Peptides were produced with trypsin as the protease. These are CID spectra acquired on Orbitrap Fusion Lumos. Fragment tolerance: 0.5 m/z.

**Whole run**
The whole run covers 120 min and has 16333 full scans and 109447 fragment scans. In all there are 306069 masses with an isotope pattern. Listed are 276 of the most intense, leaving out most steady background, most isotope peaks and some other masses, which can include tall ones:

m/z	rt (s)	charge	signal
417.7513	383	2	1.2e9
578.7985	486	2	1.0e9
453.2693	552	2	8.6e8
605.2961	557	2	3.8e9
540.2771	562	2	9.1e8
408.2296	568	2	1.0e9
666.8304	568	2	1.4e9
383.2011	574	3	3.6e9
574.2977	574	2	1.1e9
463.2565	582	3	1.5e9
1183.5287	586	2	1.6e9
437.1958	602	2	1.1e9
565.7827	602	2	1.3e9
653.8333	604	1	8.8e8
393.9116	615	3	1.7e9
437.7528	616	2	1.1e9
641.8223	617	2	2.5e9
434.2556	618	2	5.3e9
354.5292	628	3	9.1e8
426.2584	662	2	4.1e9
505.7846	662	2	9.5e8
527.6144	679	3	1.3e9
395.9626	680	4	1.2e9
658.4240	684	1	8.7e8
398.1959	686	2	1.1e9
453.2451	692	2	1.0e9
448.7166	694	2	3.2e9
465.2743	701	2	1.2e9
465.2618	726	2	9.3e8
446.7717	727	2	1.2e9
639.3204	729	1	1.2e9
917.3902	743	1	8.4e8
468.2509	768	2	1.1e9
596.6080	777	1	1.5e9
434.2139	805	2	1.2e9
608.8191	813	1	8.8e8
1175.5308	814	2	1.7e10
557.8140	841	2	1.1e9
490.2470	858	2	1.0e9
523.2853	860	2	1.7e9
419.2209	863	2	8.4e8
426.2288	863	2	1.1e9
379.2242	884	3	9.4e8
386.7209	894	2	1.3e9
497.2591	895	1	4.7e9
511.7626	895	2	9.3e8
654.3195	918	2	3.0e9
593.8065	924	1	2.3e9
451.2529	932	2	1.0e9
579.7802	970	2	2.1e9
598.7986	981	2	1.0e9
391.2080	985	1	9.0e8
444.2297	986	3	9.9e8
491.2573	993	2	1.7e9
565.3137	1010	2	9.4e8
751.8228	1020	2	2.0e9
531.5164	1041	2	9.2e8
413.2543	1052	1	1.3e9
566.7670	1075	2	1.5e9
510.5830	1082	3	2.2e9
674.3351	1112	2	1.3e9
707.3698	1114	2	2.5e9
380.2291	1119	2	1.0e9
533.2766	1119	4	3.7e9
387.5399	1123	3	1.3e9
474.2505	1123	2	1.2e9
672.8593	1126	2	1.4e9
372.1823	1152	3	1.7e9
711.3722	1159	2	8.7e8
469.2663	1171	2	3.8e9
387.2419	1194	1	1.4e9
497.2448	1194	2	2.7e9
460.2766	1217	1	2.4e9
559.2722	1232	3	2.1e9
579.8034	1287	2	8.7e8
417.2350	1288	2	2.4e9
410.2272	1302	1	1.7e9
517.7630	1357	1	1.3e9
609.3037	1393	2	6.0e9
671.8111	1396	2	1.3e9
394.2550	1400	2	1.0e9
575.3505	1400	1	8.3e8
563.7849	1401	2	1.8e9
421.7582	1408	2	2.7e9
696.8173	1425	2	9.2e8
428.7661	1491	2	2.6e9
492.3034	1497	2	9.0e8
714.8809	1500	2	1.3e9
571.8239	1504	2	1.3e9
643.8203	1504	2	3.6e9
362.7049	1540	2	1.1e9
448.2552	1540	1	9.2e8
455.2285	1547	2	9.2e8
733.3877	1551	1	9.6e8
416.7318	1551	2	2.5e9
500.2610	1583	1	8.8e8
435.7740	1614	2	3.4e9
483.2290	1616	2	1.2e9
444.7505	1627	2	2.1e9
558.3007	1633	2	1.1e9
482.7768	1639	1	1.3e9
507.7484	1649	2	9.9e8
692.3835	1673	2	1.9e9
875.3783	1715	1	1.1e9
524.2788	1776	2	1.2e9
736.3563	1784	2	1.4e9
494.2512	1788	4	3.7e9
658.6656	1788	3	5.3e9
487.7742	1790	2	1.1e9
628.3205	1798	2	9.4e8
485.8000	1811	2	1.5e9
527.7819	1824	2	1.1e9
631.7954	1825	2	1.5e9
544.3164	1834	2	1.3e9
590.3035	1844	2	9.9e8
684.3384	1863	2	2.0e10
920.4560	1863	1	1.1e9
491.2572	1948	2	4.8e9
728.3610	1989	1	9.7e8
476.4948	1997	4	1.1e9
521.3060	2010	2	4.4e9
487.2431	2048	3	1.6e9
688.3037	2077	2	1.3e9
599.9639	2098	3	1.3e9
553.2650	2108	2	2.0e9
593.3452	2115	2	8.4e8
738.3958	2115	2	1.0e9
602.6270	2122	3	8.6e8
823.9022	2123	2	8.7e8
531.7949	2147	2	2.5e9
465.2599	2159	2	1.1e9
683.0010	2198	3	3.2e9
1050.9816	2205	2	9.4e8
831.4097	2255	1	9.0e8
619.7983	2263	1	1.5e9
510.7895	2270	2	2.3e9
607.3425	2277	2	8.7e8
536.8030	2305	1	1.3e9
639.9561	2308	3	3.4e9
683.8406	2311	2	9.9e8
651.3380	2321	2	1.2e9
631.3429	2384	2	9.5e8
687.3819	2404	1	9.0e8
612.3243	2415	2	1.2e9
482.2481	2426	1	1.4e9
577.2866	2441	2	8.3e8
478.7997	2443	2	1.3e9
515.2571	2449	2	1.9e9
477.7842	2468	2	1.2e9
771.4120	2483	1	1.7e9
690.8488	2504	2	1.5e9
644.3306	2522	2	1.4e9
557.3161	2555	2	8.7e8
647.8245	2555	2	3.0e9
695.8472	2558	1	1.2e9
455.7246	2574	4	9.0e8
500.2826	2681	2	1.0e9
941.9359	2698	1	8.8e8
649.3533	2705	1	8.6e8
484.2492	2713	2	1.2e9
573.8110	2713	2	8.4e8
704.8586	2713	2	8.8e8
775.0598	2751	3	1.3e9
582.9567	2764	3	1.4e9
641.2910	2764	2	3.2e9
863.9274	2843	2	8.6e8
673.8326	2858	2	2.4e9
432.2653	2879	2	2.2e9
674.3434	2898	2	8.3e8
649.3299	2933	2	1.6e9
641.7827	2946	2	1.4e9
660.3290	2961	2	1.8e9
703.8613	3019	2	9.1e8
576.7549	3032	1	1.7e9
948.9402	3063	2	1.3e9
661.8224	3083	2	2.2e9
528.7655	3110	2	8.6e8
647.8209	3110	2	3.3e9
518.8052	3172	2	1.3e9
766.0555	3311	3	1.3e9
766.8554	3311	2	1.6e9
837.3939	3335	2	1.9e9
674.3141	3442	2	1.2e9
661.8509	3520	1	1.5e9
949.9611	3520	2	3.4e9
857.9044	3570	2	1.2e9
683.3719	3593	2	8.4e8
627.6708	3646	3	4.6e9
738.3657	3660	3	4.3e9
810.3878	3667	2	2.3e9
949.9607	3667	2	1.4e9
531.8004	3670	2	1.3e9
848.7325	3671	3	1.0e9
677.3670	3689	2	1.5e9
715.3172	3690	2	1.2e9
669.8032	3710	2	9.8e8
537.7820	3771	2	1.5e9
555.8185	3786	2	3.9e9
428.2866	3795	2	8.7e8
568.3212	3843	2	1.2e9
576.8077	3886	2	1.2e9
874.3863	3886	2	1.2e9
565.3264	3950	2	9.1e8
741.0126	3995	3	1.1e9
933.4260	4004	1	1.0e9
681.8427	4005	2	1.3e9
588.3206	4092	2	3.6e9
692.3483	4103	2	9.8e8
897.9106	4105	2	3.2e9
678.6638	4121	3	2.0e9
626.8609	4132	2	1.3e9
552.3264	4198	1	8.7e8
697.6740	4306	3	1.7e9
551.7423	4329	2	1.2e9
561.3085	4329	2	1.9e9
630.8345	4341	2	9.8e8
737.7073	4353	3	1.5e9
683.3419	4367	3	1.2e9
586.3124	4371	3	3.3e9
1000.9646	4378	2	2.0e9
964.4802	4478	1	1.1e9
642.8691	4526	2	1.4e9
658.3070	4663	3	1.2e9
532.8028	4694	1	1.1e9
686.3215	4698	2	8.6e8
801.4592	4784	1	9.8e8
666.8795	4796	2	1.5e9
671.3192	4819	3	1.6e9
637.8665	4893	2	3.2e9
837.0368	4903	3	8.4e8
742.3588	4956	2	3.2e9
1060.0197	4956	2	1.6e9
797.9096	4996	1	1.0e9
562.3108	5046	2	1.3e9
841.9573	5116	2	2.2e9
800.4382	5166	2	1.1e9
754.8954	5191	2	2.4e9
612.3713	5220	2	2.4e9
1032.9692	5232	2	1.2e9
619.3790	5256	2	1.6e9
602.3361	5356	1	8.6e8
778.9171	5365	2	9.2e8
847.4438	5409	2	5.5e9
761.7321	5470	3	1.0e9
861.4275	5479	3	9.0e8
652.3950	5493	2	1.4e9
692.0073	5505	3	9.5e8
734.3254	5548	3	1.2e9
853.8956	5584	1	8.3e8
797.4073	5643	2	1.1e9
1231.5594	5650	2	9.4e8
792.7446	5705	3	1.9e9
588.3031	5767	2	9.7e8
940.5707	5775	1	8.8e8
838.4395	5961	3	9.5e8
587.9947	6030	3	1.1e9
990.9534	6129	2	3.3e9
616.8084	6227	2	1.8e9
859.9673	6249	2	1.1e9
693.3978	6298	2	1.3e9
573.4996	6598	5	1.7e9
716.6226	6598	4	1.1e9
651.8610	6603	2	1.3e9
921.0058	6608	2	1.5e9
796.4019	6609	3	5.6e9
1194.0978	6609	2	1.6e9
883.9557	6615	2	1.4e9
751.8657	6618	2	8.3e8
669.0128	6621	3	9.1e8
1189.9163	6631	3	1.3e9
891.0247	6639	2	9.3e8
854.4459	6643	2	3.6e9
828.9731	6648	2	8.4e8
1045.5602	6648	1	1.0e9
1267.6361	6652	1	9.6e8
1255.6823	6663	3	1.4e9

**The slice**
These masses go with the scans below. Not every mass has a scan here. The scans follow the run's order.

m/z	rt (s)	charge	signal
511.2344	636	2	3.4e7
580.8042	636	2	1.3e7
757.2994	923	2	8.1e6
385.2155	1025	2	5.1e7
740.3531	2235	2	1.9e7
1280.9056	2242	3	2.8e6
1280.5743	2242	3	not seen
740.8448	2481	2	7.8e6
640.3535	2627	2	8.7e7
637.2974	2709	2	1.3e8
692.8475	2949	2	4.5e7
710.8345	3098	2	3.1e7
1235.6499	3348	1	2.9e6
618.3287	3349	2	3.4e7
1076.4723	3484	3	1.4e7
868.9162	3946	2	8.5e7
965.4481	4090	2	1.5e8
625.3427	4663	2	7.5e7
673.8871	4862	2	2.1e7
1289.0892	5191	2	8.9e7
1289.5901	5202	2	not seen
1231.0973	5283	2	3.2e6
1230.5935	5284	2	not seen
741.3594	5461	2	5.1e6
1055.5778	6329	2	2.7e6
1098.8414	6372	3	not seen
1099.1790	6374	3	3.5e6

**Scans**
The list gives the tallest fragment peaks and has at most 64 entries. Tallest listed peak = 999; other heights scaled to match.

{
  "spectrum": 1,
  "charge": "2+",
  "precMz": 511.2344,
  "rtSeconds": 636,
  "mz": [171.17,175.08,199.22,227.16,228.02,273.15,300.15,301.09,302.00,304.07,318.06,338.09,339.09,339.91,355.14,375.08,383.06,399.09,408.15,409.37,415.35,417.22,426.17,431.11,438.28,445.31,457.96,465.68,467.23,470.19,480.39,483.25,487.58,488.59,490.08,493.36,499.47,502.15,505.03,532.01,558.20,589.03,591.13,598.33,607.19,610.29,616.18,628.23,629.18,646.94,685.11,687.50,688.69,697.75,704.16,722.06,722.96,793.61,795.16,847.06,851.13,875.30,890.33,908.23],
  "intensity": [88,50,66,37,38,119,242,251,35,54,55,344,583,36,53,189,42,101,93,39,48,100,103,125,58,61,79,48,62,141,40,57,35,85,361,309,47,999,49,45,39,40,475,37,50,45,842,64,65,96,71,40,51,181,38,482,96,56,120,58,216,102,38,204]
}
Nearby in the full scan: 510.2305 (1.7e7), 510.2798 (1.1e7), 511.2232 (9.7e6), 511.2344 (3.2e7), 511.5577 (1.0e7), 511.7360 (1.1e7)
What each peak is:
175.08 → y1
304.07 → y2
375.08 → y3
490.08 → y4
591.13 → y5
722.06 → y6
851.13 → y7
426.17 → y7^2
908.23 → y8
171.17 → b2
300.15 → b3
431.11 → b4
704.16 → y6-H2O
417.22 → y7-H2O^2
890.33 → y8-H2O
629.18 → b6-H2O
502.15 → prec-H2O^2
722.96 → y6 iso1
Peptide: LGEMTDAER, 99%

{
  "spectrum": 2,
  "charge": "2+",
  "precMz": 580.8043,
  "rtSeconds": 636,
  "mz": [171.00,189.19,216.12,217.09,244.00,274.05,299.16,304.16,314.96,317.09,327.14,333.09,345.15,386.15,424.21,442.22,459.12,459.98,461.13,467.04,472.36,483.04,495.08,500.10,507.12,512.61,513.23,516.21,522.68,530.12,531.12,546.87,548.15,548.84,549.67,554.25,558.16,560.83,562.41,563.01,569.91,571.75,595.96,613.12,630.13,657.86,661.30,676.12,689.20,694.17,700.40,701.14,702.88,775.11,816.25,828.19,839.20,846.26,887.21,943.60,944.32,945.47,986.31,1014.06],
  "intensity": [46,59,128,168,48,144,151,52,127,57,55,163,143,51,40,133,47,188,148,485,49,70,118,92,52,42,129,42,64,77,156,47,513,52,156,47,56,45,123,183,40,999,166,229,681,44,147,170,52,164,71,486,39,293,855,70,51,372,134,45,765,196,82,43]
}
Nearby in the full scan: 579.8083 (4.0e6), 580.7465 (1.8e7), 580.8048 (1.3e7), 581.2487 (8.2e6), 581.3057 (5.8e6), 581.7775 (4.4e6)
What each peak is:
333.09 → y3
548.15 → y5
661.30 → y6
775.11 → y7
846.26 → y8
216.12 → b2
314.96 → b3
386.15 → b4
500.10 → b5
613.12 → b6
700.40 → b7
986.31 → b10
531.12 → y5-NH3
483.04 → b5-NH3
571.75 → prec-H2O^2
Peptide: TNVANISQTGR, 99%

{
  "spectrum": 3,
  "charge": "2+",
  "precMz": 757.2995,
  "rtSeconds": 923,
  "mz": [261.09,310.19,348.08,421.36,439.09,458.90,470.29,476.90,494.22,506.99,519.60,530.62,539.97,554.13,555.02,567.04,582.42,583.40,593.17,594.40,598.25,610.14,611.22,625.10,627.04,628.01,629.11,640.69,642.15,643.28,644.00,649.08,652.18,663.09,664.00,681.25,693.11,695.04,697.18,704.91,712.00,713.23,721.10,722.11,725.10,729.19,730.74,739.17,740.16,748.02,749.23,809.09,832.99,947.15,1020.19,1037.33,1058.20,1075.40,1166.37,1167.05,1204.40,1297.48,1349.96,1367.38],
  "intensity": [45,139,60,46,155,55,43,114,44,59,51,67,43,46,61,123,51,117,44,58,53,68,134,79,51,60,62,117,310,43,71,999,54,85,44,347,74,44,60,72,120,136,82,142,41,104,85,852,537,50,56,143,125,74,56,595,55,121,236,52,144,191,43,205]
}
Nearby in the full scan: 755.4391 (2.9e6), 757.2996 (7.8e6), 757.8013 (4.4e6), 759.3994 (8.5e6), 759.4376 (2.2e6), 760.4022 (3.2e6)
What each peak is:
310.19 → y2
439.09 → y3
567.04 → y4
681.25 → y5
809.09 → y6
1037.33 → y7
1166.37 → y8
1297.48 → y9
649.08 → y9^2
348.08 → b3
476.90 → b4
832.99 → b6
947.15 → b7
1075.40 → b8
1204.40 → b9
1367.38 → b10
663.09 → y5-H2O
1058.20 → b8-NH3
664.00 → y5-H2O iso1
Peptide: SEMEC[Nethylmaleimide]QNQEYK, 99%

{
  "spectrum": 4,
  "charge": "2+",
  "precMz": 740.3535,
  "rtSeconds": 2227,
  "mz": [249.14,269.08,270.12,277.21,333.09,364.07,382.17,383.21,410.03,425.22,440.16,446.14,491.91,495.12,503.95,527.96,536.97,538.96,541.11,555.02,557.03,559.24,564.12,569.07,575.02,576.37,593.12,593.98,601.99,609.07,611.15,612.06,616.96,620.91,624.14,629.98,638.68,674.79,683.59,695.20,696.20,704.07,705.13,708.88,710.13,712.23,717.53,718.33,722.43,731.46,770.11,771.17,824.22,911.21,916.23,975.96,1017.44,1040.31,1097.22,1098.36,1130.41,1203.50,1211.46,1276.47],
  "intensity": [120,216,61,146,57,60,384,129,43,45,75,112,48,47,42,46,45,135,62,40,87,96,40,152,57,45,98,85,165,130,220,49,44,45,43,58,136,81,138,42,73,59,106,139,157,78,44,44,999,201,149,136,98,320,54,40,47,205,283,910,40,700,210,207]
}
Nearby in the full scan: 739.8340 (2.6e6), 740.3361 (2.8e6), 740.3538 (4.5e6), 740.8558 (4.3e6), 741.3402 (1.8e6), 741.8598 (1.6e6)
What each peak is:
333.09 → y3
446.14 → y4
609.07 → y5
710.13 → y6
824.22 → y7
911.21 → y8
1040.31 → y9
1203.50 → y10
601.99 → y10^2
683.59 → y11^2
277.21 → b2
440.16 → b3
569.07 → b4
770.11 → b6
1276.47 → b10
593.12 → y10-H2O^2
674.79 → y11-H2O^2
1017.44 → b8-NH3
1130.41 → b9-NH3
249.14 → a2
541.11 → a4
731.46 → prec-H2O^2
Peptide: IYYESNTYLEGK, 99%

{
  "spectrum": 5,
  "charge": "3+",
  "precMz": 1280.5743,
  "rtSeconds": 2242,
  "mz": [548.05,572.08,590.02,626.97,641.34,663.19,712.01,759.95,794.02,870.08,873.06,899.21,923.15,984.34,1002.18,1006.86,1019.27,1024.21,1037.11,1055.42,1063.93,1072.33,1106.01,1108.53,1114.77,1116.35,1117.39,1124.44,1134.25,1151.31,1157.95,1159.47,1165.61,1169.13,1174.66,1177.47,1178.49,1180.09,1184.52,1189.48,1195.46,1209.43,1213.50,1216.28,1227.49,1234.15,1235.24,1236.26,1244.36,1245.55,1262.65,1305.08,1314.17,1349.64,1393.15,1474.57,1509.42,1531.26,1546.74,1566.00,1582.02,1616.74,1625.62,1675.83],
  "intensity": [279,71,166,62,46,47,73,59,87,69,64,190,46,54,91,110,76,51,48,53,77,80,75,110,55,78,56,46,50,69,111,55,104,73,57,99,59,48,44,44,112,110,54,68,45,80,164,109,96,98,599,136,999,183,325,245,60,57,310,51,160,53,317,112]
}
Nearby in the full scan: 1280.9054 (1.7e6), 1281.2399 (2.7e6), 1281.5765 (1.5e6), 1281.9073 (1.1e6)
What each peak is:
1063.93 → y19^2
1114.77 → y20^2
1157.95 → y21^2
1314.17 → y24^2
1349.64 → y25^2
1393.15 → y26^2
1474.57 → y27^2
1546.74 → y29^2
1582.02 → y30^2
1213.50 → b14
1305.08 → y24-H2O^2
1124.44 → b13-H2O
1195.46 → b14-H2O
590.02 → b7 or y5
1625.62 → b33^2 or y31^2
Peptide: EGMGGGTSAGSYSAPSQSTNNTPRPQTNNNNATPNFGR, 90%

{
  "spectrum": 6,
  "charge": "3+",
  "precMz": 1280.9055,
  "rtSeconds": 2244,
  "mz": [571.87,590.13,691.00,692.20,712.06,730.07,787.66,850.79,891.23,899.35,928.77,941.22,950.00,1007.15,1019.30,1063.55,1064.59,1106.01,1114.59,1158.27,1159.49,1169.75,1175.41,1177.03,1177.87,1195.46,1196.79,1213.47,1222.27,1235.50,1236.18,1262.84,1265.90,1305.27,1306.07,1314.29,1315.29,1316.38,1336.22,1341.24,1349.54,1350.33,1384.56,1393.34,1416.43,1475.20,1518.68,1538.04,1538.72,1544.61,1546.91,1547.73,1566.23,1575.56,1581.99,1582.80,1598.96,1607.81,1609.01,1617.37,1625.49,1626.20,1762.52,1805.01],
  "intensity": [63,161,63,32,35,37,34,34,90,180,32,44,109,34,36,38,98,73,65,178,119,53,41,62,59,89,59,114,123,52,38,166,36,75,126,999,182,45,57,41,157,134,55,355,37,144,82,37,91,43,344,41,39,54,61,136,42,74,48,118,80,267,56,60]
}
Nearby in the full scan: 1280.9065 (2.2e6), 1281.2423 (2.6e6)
What each peak is:
1544.61 → y14
899.35 → y16^2
950.00 → y17^2
1064.59 → y19^2
1158.27 → y21^2
1222.27 → y22^2
1314.29 → y24^2
1393.34 → y26^2
1475.20 → y27^2
1518.68 → y28^2
1546.91 → y29^2
1582.80 → y30^2
1762.52 → y35^2
1213.47 → b14
1575.56 → b32^2
1106.01 → y20-H2O^2
1195.46 → b14-H2O
590.13 → b7 or y5
1306.07 → y24-NH3^2 or y24-H2O^2
1617.37 → b33-H2O^2 or y31-H2O^2
1626.20 → y31^2 or b33^2
Peptide: EGMGGGTSAGSYSAPSQSTN[Deamidated]NTPRPQTNNNNATPNFGR, 30%; else EGMGGGTSAGSYSAPSQSTNNTPRPQTNNNNATPNFGR as its M+1 isotope, 25%; else EGMGGGTSAGSYSAPSQSTNN[Deamidated]TPRPQTNNNNATPNFGR, 20%; else EGMGGGTSAGSYSAPSQ[Deamidated]STNNTPRPQTNNNNATPNFGR, 10%
Deamidation and a 13C precursor both add about 1 Da.

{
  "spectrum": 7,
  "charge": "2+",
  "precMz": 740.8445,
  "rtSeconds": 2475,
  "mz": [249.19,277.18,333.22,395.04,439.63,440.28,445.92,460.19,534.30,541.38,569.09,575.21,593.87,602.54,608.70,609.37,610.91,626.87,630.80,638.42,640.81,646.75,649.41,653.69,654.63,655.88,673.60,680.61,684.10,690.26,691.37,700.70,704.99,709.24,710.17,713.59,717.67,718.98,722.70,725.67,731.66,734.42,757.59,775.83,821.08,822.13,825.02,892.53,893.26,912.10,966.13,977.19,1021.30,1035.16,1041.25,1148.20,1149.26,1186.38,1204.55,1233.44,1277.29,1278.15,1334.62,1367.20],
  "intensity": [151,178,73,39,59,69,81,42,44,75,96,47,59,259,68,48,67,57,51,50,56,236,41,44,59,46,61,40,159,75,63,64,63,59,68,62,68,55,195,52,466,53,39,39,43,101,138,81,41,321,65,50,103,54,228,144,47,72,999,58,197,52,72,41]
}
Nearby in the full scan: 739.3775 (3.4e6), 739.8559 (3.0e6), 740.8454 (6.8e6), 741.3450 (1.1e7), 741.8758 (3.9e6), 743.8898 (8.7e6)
Compared with scan 4, this peptide measures about 0.98 Da heavier. Recurring here: scan 4's b2, b4, y4 and y6.
What each peak is:
445.92 → y4
710.17 → y6
825.02 → y7
912.10 → y8
1041.25 → y9
1204.55 → y10
602.54 → y10^2
684.10 → y11^2
277.18 → b2
569.09 → b4
1035.16 → b8
1148.20 → b9
1277.29 → b10
1186.38 → y10-H2O
249.19 → a2
731.66 → prec-H2O^2
1149.26 → b9 iso1
1278.15 → b10 iso1
Peptide: IYYESN[Deamidated]TYLEGK, 98%

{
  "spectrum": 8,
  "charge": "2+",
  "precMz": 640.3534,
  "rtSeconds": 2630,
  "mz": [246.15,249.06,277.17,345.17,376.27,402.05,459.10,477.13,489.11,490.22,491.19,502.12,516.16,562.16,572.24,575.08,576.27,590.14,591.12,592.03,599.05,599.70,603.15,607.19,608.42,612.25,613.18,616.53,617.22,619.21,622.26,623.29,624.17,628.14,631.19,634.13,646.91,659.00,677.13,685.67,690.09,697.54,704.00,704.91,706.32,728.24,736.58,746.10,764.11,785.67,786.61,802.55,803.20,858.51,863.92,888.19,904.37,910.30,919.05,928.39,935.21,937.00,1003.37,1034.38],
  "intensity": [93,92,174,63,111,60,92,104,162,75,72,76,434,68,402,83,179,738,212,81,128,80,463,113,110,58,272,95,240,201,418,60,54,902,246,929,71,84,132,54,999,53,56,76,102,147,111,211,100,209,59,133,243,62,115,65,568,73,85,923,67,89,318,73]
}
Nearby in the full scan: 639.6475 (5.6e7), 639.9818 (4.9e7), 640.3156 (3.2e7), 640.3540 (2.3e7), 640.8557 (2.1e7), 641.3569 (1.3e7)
What each peak is:
345.17 → y3
516.16 → y5
603.15 → y6
690.09 → y7
402.05 → y8^2
904.37 → y9
1003.37 → y10
502.12 → y10^2
477.13 → b4
590.14 → b5
677.13 → b6
764.11 → b7
935.21 → b9
1034.38 → b10
572.24 → b5-H2O
249.06 → a2
562.16 → a5
459.10 → y4 or b4-H2O
803.20 → y8 or b8-H2O
631.19 → prec-H2O^2
591.12 → b5 iso1
Peptide: LYVTLSSGNVAR, 99%

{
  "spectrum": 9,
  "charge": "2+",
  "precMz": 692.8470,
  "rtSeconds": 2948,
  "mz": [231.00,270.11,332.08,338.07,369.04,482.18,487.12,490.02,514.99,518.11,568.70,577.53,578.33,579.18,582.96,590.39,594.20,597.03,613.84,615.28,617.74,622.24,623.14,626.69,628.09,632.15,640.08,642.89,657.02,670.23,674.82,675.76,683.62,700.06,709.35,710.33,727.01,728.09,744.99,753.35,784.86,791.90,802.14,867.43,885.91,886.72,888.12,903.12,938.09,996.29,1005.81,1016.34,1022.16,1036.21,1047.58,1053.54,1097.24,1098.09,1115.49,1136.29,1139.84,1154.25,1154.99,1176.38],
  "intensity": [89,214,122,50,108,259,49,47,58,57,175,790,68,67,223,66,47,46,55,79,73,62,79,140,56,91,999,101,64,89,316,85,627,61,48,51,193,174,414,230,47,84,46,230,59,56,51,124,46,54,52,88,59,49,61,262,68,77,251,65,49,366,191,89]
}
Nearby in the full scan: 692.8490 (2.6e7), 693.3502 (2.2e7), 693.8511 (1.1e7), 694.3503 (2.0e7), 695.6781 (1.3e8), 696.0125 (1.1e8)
What each peak is:
270.11 → y2
369.04 → y3
482.18 → y4
582.96 → y5
640.08 → y6
753.35 → y7
867.43 → y8
996.29 → y9
1053.54 → y10
1154.25 → y11
577.53 → y11^2
231.00 → b2
332.08 → b3
518.11 → b5
632.15 → b6
744.99 → b7
802.14 → b8
903.12 → b9
1016.34 → b10
1115.49 → b11
626.69 → b12^2
622.24 → y6-H2O
623.14 → y6-NH3
568.70 → y11-H2O^2
615.28 → b6-NH3
683.62 → prec-H2O^2
Peptide: VMTGENIGTLVHN, 99%

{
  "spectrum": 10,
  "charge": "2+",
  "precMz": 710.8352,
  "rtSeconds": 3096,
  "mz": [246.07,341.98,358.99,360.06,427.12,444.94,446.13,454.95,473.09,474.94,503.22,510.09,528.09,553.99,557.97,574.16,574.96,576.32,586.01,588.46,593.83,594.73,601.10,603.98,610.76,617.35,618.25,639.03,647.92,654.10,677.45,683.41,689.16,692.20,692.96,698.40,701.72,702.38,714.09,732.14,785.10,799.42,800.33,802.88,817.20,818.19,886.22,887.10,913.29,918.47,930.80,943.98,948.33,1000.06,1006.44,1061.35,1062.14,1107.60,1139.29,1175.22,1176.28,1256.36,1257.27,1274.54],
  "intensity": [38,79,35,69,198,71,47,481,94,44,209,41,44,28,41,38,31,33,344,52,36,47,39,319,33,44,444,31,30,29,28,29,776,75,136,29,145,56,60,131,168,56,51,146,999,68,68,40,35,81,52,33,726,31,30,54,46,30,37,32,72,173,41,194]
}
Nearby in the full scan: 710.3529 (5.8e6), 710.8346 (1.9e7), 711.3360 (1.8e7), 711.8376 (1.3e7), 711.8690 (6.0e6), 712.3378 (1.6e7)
What each peak is:
246.07 → y2
358.99 → y3
503.22 → y5
618.25 → y6
689.16 → y7
817.20 → y8
948.33 → y9
1061.35 → y10
360.06 → b3
473.09 → b4
603.98 → b5
732.14 → b6
918.47 → b8
1175.22 → b11
601.10 → y6-NH3
799.42 → y8-H2O
341.98 → b3-H2O
454.95 → b4-H2O
586.01 → b5-H2O
714.09 → b6-H2O
785.10 → b7-H2O
1256.36 → b12-H2O
444.94 → a4
1274.54 → b12 or y12-NH3
701.72 → prec-H2O^2
818.19 → y8 iso1
Peptide: EDDLMQADGSLVK, 99%

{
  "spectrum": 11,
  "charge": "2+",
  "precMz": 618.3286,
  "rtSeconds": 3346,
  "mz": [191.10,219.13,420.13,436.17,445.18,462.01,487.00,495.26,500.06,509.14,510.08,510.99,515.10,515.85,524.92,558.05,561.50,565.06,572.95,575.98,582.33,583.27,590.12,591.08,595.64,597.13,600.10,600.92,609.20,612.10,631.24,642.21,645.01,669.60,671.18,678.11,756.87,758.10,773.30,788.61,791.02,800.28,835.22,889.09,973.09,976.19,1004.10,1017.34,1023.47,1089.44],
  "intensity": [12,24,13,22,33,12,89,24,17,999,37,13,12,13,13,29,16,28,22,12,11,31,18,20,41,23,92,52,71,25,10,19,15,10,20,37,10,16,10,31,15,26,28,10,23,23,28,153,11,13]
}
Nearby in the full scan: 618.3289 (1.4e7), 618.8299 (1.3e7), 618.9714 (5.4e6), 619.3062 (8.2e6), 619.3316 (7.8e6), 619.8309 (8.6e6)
What each peak is:
436.17 → y4
565.06 → y5
678.11 → y6
1017.34 → y9
509.14 → y9^2
219.13 → b2
445.18 → b4
558.05 → b5
671.18 → b6
800.28 → b7
609.20 → prec-H2O^2
Peptide: AFPEIIESTTK, 99%

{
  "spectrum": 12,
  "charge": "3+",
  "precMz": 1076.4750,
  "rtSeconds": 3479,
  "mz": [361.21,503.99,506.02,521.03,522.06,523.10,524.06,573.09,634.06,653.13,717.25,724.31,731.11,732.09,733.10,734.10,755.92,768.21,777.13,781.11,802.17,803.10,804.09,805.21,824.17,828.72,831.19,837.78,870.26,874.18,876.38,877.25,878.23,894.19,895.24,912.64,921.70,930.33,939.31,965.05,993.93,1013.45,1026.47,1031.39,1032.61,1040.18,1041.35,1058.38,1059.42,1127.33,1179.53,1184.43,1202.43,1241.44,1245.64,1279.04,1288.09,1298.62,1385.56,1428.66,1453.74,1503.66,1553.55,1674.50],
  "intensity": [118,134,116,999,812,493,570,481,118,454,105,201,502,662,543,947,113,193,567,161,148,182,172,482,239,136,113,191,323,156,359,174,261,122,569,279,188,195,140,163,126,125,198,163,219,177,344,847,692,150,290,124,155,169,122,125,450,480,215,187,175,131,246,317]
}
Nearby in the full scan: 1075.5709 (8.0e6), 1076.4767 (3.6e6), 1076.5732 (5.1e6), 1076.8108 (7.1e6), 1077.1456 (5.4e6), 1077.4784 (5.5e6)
What each peak is:
653.13 → y5
824.17 → y7
939.31 → y8
1026.47 → y9
1127.33 → y10
1184.43 → y11
1241.44 → y12
1298.62 → y13
1385.56 → y14
1553.55 → y16
777.13 → y16^2
1179.53 → y23^2
1428.66 → y27^2
870.26 → b7
1245.64 → b10
1503.66 → b12
1674.50 → b14
837.78 → b14^2
921.70 → b16^2
993.93 → b18^2
1202.43 → b23^2
1288.09 → b25^2
1453.74 → b28^2
768.21 → y16-H2O^2
1013.45 → b19-H2O^2
1279.04 → b25-H2O^2
Peptide: SQRPTWNPYDEEGNPASGGGTSDGNPAYFR, 99%

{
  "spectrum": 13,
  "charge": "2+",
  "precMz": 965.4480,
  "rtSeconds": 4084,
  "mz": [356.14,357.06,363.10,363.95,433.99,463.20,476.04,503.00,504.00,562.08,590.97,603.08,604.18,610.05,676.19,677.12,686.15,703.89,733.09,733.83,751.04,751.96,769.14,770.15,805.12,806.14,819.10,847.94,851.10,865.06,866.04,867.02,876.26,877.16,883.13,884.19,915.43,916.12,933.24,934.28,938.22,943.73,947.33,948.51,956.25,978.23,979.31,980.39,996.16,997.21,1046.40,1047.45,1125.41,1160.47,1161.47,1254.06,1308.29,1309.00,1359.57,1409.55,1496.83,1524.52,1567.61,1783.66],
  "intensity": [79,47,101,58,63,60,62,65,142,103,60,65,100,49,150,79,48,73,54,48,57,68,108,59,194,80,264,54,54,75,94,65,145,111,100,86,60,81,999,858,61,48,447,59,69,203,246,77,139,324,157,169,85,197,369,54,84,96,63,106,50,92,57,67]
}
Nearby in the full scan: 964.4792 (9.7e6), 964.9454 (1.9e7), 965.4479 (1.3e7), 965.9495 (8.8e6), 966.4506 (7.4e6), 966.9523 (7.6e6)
What each peak is:
363.10 → y3
433.99 → y4
562.08 → y6
676.19 → y7
805.12 → y8
876.26 → y9
933.24 → y10
1046.40 → y11
1160.47 → y12
819.10 → y16^2
769.14 → b6
883.13 → b7
996.16 → b8
915.43 → y10-H2O
916.12 → y10-NH3
503.00 → b4-H2O
504.00 → b4-NH3
604.18 → b5-H2O
751.04 → b6-H2O
865.06 → b7-H2O
866.04 → b7-NH3
978.23 → b8-H2O
979.31 → b8-NH3
677.12 → y7 iso1
770.15 → b6 iso1
806.14 → y8 iso1
867.02 → b7-NH3 iso1
980.39 → b8-NH3 iso1
Peptide: EYLDTFNIGAENGAATDK as its M+1 isotope, 60%; else EYLDTFN[Deamidated]IGAENGAATDK, 35%
Deamidation and a 13C precursor both add about 1 Da.

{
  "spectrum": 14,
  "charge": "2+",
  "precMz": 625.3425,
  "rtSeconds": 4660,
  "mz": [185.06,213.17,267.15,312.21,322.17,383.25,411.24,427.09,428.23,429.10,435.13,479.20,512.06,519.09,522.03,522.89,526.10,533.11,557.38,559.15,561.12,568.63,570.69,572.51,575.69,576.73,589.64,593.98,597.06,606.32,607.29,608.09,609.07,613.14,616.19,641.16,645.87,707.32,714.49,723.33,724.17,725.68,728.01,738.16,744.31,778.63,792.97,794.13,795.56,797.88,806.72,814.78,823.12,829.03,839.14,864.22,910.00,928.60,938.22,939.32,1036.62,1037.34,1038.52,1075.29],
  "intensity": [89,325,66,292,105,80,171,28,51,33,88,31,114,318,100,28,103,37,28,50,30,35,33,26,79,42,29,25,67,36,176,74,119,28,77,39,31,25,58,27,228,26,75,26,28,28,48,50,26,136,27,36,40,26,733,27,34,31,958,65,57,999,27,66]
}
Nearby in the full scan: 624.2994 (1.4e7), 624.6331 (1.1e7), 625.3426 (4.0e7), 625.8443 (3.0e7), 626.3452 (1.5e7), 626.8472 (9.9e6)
What each peak is:
322.17 → y2
435.13 → y3
522.03 → y4
609.07 → y5
724.17 → y6
839.14 → y7
938.22 → y8
1037.34 → y9
519.09 → y9^2
213.17 → b2
312.21 → b3
411.24 → b4
526.10 → b5
641.16 → b6
1075.29 → b10
185.06 → a2
383.25 → a4
522.89 → y4 iso1
939.32 → y8 iso1
1038.52 → y9 iso1
Peptide: VLVVDDSSLFR, 99%

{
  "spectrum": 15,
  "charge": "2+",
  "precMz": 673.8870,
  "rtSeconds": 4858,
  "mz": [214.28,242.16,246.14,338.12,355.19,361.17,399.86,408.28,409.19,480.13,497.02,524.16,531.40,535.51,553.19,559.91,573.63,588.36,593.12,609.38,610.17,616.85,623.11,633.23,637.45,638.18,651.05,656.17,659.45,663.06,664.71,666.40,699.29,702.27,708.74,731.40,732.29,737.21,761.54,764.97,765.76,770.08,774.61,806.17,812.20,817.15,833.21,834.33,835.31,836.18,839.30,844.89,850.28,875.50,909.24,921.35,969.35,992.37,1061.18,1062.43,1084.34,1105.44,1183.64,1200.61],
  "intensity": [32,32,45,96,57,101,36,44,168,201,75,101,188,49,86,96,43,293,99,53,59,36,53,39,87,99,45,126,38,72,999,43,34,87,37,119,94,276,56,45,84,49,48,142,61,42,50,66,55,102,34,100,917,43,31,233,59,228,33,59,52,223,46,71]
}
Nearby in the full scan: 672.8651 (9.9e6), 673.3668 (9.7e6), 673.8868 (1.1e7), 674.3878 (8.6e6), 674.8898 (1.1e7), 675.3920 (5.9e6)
What each peak is:
246.14 → y2
361.17 → y3
524.16 → y4
623.11 → y5
737.21 → y6
850.28 → y7
921.35 → y8
992.37 → y9
1105.44 → y10
553.19 → y10^2
355.19 → b3
610.17 → b6
833.21 → y7-NH3
338.12 → b3-NH3
409.19 → b4-NH3
480.13 → b5-NH3
969.35 → b9-NH3
1084.34 → b10-NH3
664.71 → prec-H2O^2
Peptide: QILAALNVYDVK, 99%

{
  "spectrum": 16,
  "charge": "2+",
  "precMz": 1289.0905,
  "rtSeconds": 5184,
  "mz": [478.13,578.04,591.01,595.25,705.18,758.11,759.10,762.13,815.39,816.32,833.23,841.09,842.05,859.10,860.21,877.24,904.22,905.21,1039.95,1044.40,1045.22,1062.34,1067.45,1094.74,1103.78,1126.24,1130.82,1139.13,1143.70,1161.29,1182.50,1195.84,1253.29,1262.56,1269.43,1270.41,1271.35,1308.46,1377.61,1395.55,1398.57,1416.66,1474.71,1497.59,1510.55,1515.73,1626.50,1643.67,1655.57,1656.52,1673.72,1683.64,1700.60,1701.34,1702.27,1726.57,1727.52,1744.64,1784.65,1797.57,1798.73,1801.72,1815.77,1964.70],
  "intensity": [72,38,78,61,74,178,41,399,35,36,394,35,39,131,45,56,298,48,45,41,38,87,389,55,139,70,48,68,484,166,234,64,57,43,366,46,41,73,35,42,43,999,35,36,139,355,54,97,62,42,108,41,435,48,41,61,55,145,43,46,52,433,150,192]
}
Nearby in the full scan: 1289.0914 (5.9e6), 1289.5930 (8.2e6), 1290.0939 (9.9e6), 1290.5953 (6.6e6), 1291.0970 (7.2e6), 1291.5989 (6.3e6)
What each peak is:
478.13 → y4
591.01 → y5
705.18 → y6
762.13 → y7
833.23 → y8
904.22 → y9
1067.45 → y10
1182.50 → y11
1269.43 → y12
1416.66 → y13
1515.73 → y14
1643.67 → y15
1700.60 → y16
1801.72 → y17
1964.70 → y18
1039.95 → y19^2
1103.78 → y20^2
1195.84 → y22^2
877.24 → b8
1062.34 → b10
1161.29 → b11
1308.46 → b12
1395.55 → b13
1510.55 → b14
1673.72 → b15
1744.64 → b16
1815.77 → b17
815.39 → y8-H2O
816.32 → y8-NH3
1398.57 → y13-H2O
1497.59 → y14-H2O
1626.50 → y15-NH3
1683.64 → y16-NH3
1784.65 → y17-NH3
595.25 → b6-H2O
859.10 → b8-H2O
1044.40 → b10-H2O
1377.61 → b13-H2O
1655.57 → b15-H2O
1726.57 → b16-H2O
1797.57 → b17-H2O
758.11 → b7-H2O or y14^2
905.21 → y9 iso1
1270.41 → y12 iso1
Peptide: EGLAQNYTGQVFSDYAAGNLDTDK, 99%

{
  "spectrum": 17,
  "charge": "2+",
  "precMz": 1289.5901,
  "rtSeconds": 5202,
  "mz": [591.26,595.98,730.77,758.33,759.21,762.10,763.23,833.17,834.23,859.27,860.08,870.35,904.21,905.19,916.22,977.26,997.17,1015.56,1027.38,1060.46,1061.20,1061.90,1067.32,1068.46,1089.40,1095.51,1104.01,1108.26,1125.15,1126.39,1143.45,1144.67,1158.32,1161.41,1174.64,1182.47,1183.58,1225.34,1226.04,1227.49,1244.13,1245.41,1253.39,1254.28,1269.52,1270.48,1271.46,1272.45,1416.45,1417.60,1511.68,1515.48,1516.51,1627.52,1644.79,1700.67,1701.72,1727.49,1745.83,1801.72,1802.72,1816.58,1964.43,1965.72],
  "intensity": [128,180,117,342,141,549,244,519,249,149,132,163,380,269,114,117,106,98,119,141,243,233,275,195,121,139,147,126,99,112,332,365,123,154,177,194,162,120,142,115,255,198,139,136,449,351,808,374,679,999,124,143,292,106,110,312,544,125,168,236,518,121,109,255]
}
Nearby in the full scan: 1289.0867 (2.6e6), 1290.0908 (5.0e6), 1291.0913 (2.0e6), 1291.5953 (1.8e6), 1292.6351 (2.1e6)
What each peak is:
591.26 → y5
762.10 → y7
833.17 → y8
904.21 → y9
1067.32 → y10
1182.47 → y11
1269.52 → y12
1416.45 → y13
1515.48 → y14
1700.67 → y16
1801.72 → y17
1104.01 → y20^2
1161.41 → b11
595.98 → b6-NH3
859.27 → b8-H2O
916.22 → b9-H2O
1143.45 → b11-H2O
1727.49 → b16-NH3
758.33 → y14^2 or b7-H2O
763.23 → y7 iso1
834.23 → y8 iso1
905.19 → y9 iso1
1068.46 → y10 iso1
1183.58 → y11 iso1
1270.48 → y12 iso1
Peptide: EGLAQNYTGQVFSDYAAGNLDTDK as its M+1 isotope, 45%; else EGLAQNYTGQ[Deamidated]VFSDYAAGNLDTDK, 40%; else EGLAQNYTGQVFSDYAAGN[Deamidated]LDTDK, 15%
Deamidation and a 13C precursor both add about 1 Da.

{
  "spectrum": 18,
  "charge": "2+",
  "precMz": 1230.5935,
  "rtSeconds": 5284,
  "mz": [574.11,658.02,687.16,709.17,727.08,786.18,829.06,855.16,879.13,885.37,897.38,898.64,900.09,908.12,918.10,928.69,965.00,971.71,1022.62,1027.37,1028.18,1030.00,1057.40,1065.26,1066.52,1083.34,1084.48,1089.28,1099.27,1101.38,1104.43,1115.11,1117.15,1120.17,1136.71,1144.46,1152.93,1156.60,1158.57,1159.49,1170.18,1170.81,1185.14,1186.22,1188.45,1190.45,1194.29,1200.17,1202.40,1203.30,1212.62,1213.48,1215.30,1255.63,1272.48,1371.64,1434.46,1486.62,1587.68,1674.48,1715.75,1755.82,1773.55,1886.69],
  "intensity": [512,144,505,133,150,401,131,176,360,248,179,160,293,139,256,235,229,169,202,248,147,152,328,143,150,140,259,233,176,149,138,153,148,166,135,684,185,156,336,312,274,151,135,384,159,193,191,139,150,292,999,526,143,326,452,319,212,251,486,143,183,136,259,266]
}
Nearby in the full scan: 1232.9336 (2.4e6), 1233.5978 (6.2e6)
What each peak is:
574.11 → y6
687.16 → y7
786.18 → y8
885.37 → y9
1057.40 → y11
1144.46 → y12
1272.48 → y13
1371.64 → y14
1486.62 → y15
1587.68 → y16
1715.75 → y17
1089.28 → b10
1188.45 → b11
1674.48 → b16
1773.55 → b17
1886.69 → b18
727.08 → b7-H2O
855.16 → b8-H2O
Peptide: IGTC[Nethylmaleimide]GGMQTDVQSGDVVIASGAIR, 90%

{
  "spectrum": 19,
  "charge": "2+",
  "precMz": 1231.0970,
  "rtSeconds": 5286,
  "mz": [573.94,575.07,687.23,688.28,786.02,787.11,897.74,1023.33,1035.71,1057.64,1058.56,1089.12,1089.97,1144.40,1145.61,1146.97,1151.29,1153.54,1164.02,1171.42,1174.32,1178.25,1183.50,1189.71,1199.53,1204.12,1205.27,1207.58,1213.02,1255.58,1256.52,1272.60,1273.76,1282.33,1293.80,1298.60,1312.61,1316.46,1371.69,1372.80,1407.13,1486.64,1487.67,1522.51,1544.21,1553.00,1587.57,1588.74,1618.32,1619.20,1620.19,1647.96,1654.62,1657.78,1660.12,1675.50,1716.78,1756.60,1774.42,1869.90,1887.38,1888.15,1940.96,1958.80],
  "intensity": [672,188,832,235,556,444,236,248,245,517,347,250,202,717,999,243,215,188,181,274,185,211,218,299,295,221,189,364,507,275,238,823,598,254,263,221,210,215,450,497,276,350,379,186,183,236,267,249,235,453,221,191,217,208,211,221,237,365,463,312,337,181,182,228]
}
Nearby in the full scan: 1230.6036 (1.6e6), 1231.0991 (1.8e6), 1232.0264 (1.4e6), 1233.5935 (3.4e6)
What each peak is:
573.94 → y6
687.23 → y7
1057.64 → y11
1144.40 → y12
1272.60 → y13
1371.69 → y14
1486.64 → y15
1587.57 → y16
1145.61 → y22^2
1089.12 → b10
1316.46 → b12
1255.58 → y13-NH3
1171.42 → b11-NH3
1756.60 → b17-NH3
575.07 → y6 iso1
688.28 → y7 iso1
1058.56 → y11 iso1
1089.97 → b10 iso1
1256.52 → y13-NH3 iso1
1273.76 → y13 iso1
1487.67 → y15 iso1
1588.74 → y16 iso1
Peptide: IGTC[Nethylmaleimide]GGMQTDVQSGDVVIASGAIR as its M+1 isotope, 60%; else IGTC[Nethylmaleimide]GGMQ[Deamidated]TDVQSGDVVIASGAIR, 15%; else IGTC[Nethylmaleimide]GGMQTDVQ[Deamidated]SGDVVIASGAIR, 15%
Deamidation and a 13C precursor both add about 1 Da.

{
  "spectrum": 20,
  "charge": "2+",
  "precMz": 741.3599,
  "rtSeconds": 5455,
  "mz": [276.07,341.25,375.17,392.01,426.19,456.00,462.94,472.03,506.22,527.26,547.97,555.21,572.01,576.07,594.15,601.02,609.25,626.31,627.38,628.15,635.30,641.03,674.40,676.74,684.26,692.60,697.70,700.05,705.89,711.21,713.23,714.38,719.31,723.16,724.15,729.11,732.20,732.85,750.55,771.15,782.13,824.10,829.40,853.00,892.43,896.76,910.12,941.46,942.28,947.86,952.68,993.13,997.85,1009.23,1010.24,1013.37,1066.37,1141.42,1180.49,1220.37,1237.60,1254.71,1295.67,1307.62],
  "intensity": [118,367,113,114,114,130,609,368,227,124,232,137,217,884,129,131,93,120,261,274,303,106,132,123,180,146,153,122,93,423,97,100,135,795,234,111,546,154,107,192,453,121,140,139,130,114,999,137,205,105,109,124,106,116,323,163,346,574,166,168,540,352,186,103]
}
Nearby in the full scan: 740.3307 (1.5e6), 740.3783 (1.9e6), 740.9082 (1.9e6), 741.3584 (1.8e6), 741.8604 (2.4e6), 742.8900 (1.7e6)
What each peak is:
276.07 → y2
375.17 → y3
506.22 → y4
635.30 → y5
782.13 → y6
910.12 → y7
1009.23 → y8
1066.37 → y9
1180.49 → y10
1237.60 → y11
572.01 → b6
700.05 → b7
1307.62 → b12
1220.37 → y11-NH3
456.00 → b5-NH3
555.21 → b6-NH3
829.40 → b8-H2O
732.20 → prec-H2O^2
Peptide: PFGNGVQFEMVTR, 99%

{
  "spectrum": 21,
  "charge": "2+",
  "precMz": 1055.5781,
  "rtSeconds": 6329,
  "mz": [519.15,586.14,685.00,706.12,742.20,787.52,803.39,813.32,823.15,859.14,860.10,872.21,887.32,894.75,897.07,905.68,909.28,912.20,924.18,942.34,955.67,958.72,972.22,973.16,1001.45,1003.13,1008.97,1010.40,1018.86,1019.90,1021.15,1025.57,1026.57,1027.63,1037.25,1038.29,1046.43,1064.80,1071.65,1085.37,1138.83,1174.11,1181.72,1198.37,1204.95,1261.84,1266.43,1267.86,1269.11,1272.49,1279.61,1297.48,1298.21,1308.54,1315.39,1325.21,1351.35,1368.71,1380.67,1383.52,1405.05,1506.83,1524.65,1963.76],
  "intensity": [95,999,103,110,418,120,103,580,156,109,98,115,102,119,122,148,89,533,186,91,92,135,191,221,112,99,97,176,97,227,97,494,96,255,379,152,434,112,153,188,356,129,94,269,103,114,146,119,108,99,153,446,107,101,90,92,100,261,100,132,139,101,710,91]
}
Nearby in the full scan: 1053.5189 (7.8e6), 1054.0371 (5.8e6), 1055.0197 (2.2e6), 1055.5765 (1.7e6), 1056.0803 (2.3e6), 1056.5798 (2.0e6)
What each peak is:
586.14 → y6
685.00 → y7
742.20 → y8
813.32 → y9
912.20 → y10
1025.57 → y11
1138.83 → y12
859.14 → b9
972.22 → b10
1085.37 → b11
1198.37 → b12
1297.48 → b13
1368.71 → b14
1524.65 → b16
1279.61 → b13-H2O
1046.43 → prec-H2O^2
1026.57 → y11 iso1
Peptide: SGLVESGDNIIIVAGVPVGTGR, 90%

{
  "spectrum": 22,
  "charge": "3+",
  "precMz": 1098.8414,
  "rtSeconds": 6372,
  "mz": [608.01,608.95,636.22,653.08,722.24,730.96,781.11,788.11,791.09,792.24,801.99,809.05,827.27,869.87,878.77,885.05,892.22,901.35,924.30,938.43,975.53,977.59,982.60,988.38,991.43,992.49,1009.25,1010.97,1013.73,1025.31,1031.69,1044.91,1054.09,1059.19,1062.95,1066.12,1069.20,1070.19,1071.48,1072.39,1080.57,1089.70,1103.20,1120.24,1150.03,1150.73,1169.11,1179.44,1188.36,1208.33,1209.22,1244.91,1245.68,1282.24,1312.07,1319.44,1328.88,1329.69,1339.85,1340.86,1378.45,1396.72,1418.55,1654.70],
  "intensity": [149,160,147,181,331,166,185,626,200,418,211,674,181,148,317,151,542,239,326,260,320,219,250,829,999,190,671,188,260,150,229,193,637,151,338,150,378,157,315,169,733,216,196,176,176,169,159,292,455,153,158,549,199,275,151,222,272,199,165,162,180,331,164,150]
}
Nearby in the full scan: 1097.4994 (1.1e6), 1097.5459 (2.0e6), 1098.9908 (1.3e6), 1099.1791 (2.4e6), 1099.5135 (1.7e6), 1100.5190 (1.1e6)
What each peak is:
730.96 → y7
788.11 → y8
901.35 → y9
1188.36 → y12
1319.44 → y13
1418.55 → y14
938.43 → y19^2
988.38 → b17^2
1103.20 → b19^2
1282.24 → b23^2
1396.72 → b25^2
1044.91 → b18-H2O^2
1244.91 → b22-H2O^2
1054.09 → b18^2 or b9
1339.85 → b24^2 or y25^2
Peptide: C[Nethylmaleimide]NVSSLHTSHC[Nethylmaleimide]LASGEVMVSTLGDLQGNGK, 90%

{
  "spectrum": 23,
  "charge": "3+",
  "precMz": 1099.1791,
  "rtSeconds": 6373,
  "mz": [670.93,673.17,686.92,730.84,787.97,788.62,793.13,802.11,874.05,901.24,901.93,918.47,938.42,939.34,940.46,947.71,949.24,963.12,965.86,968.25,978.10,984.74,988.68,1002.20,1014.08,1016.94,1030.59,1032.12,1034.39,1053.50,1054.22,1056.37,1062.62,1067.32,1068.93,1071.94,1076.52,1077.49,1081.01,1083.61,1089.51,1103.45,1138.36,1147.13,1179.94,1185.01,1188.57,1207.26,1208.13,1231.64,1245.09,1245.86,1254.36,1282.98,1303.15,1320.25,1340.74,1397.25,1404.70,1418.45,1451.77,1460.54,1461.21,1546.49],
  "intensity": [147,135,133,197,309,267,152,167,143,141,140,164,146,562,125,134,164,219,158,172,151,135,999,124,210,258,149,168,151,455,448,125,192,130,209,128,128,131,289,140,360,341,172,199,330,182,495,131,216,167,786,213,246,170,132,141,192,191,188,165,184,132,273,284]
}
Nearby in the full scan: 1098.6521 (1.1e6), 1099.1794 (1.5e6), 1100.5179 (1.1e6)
What each peak is:
901.24 → y9
1089.51 → y11
1188.57 → y12
938.42 → y19^2
939.34 → b16^2
988.68 → b17^2
1054.22 → b18^2
1103.45 → b19^2
1147.13 → b20^2
1254.36 → b22^2
1460.54 → b26^2
1546.49 → b28^2
1245.09 → b22-H2O^2
Peptide: C[Nethylmaleimide]NVSSLHTSHC[Nethylmaleimide]LASGEVMVSTLGDLQGNGK as its M+1 isotope, 90%

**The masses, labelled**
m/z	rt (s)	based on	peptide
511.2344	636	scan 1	LGEMTDAER
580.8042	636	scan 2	TNVANISQTGR
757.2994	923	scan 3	SEMEC[Nethylmaleimide]QNQEYK
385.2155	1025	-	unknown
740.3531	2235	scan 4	IYYESNTYLEGK
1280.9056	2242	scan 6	EGMGGGTSAGSYSAPSQSTN[Deamidated]NTPRPQTNNNNATPNFGR (uncertain)
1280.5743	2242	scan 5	EGMGGGTSAGSYSAPSQSTNNTPRPQTNNNNATPNFGR
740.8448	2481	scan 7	IYYESN[Deamidated]TYLEGK
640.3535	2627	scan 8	LYVTLSSGNVAR
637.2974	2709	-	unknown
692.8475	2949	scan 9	VMTGENIGTLVHN
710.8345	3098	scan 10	EDDLMQADGSLVK
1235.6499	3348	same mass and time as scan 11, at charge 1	AFPEIIESTTK
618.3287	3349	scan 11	AFPEIIESTTK
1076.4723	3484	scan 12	SQRPTWNPYDEEGNPASGGGTSDGNPAYFR
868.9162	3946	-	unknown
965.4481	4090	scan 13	EYLDTFNIGAENGAATDK as its M+1 isotope (uncertain)
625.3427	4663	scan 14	VLVVDDSSLFR
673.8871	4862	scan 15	QILAALNVYDVK
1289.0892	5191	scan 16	EGLAQNYTGQVFSDYAAGNLDTDK
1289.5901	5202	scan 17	EGLAQNYTGQVFSDYAAGNLDTDK as its M+1 isotope (uncertain)
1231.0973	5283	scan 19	IGTC[Nethylmaleimide]GGMQTDVQSGDVVIASGAIR as its M+1 isotope (uncertain)
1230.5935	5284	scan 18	IGTC[Nethylmaleimide]GGMQTDVQSGDVVIASGAIR
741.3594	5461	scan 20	PFGNGVQFEMVTR
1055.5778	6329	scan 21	SGLVESGDNIIIVAGVPVGTGR
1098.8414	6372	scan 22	C[Nethylmaleimide]NVSSLHTSHC[Nethylmaleimide]LASGEVMVSTLGDLQGNGK
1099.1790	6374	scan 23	C[Nethylmaleimide]NVSSLHTSHC[Nethylmaleimide]LASGEVMVSTLGDLQGNGK as its M+1 isotope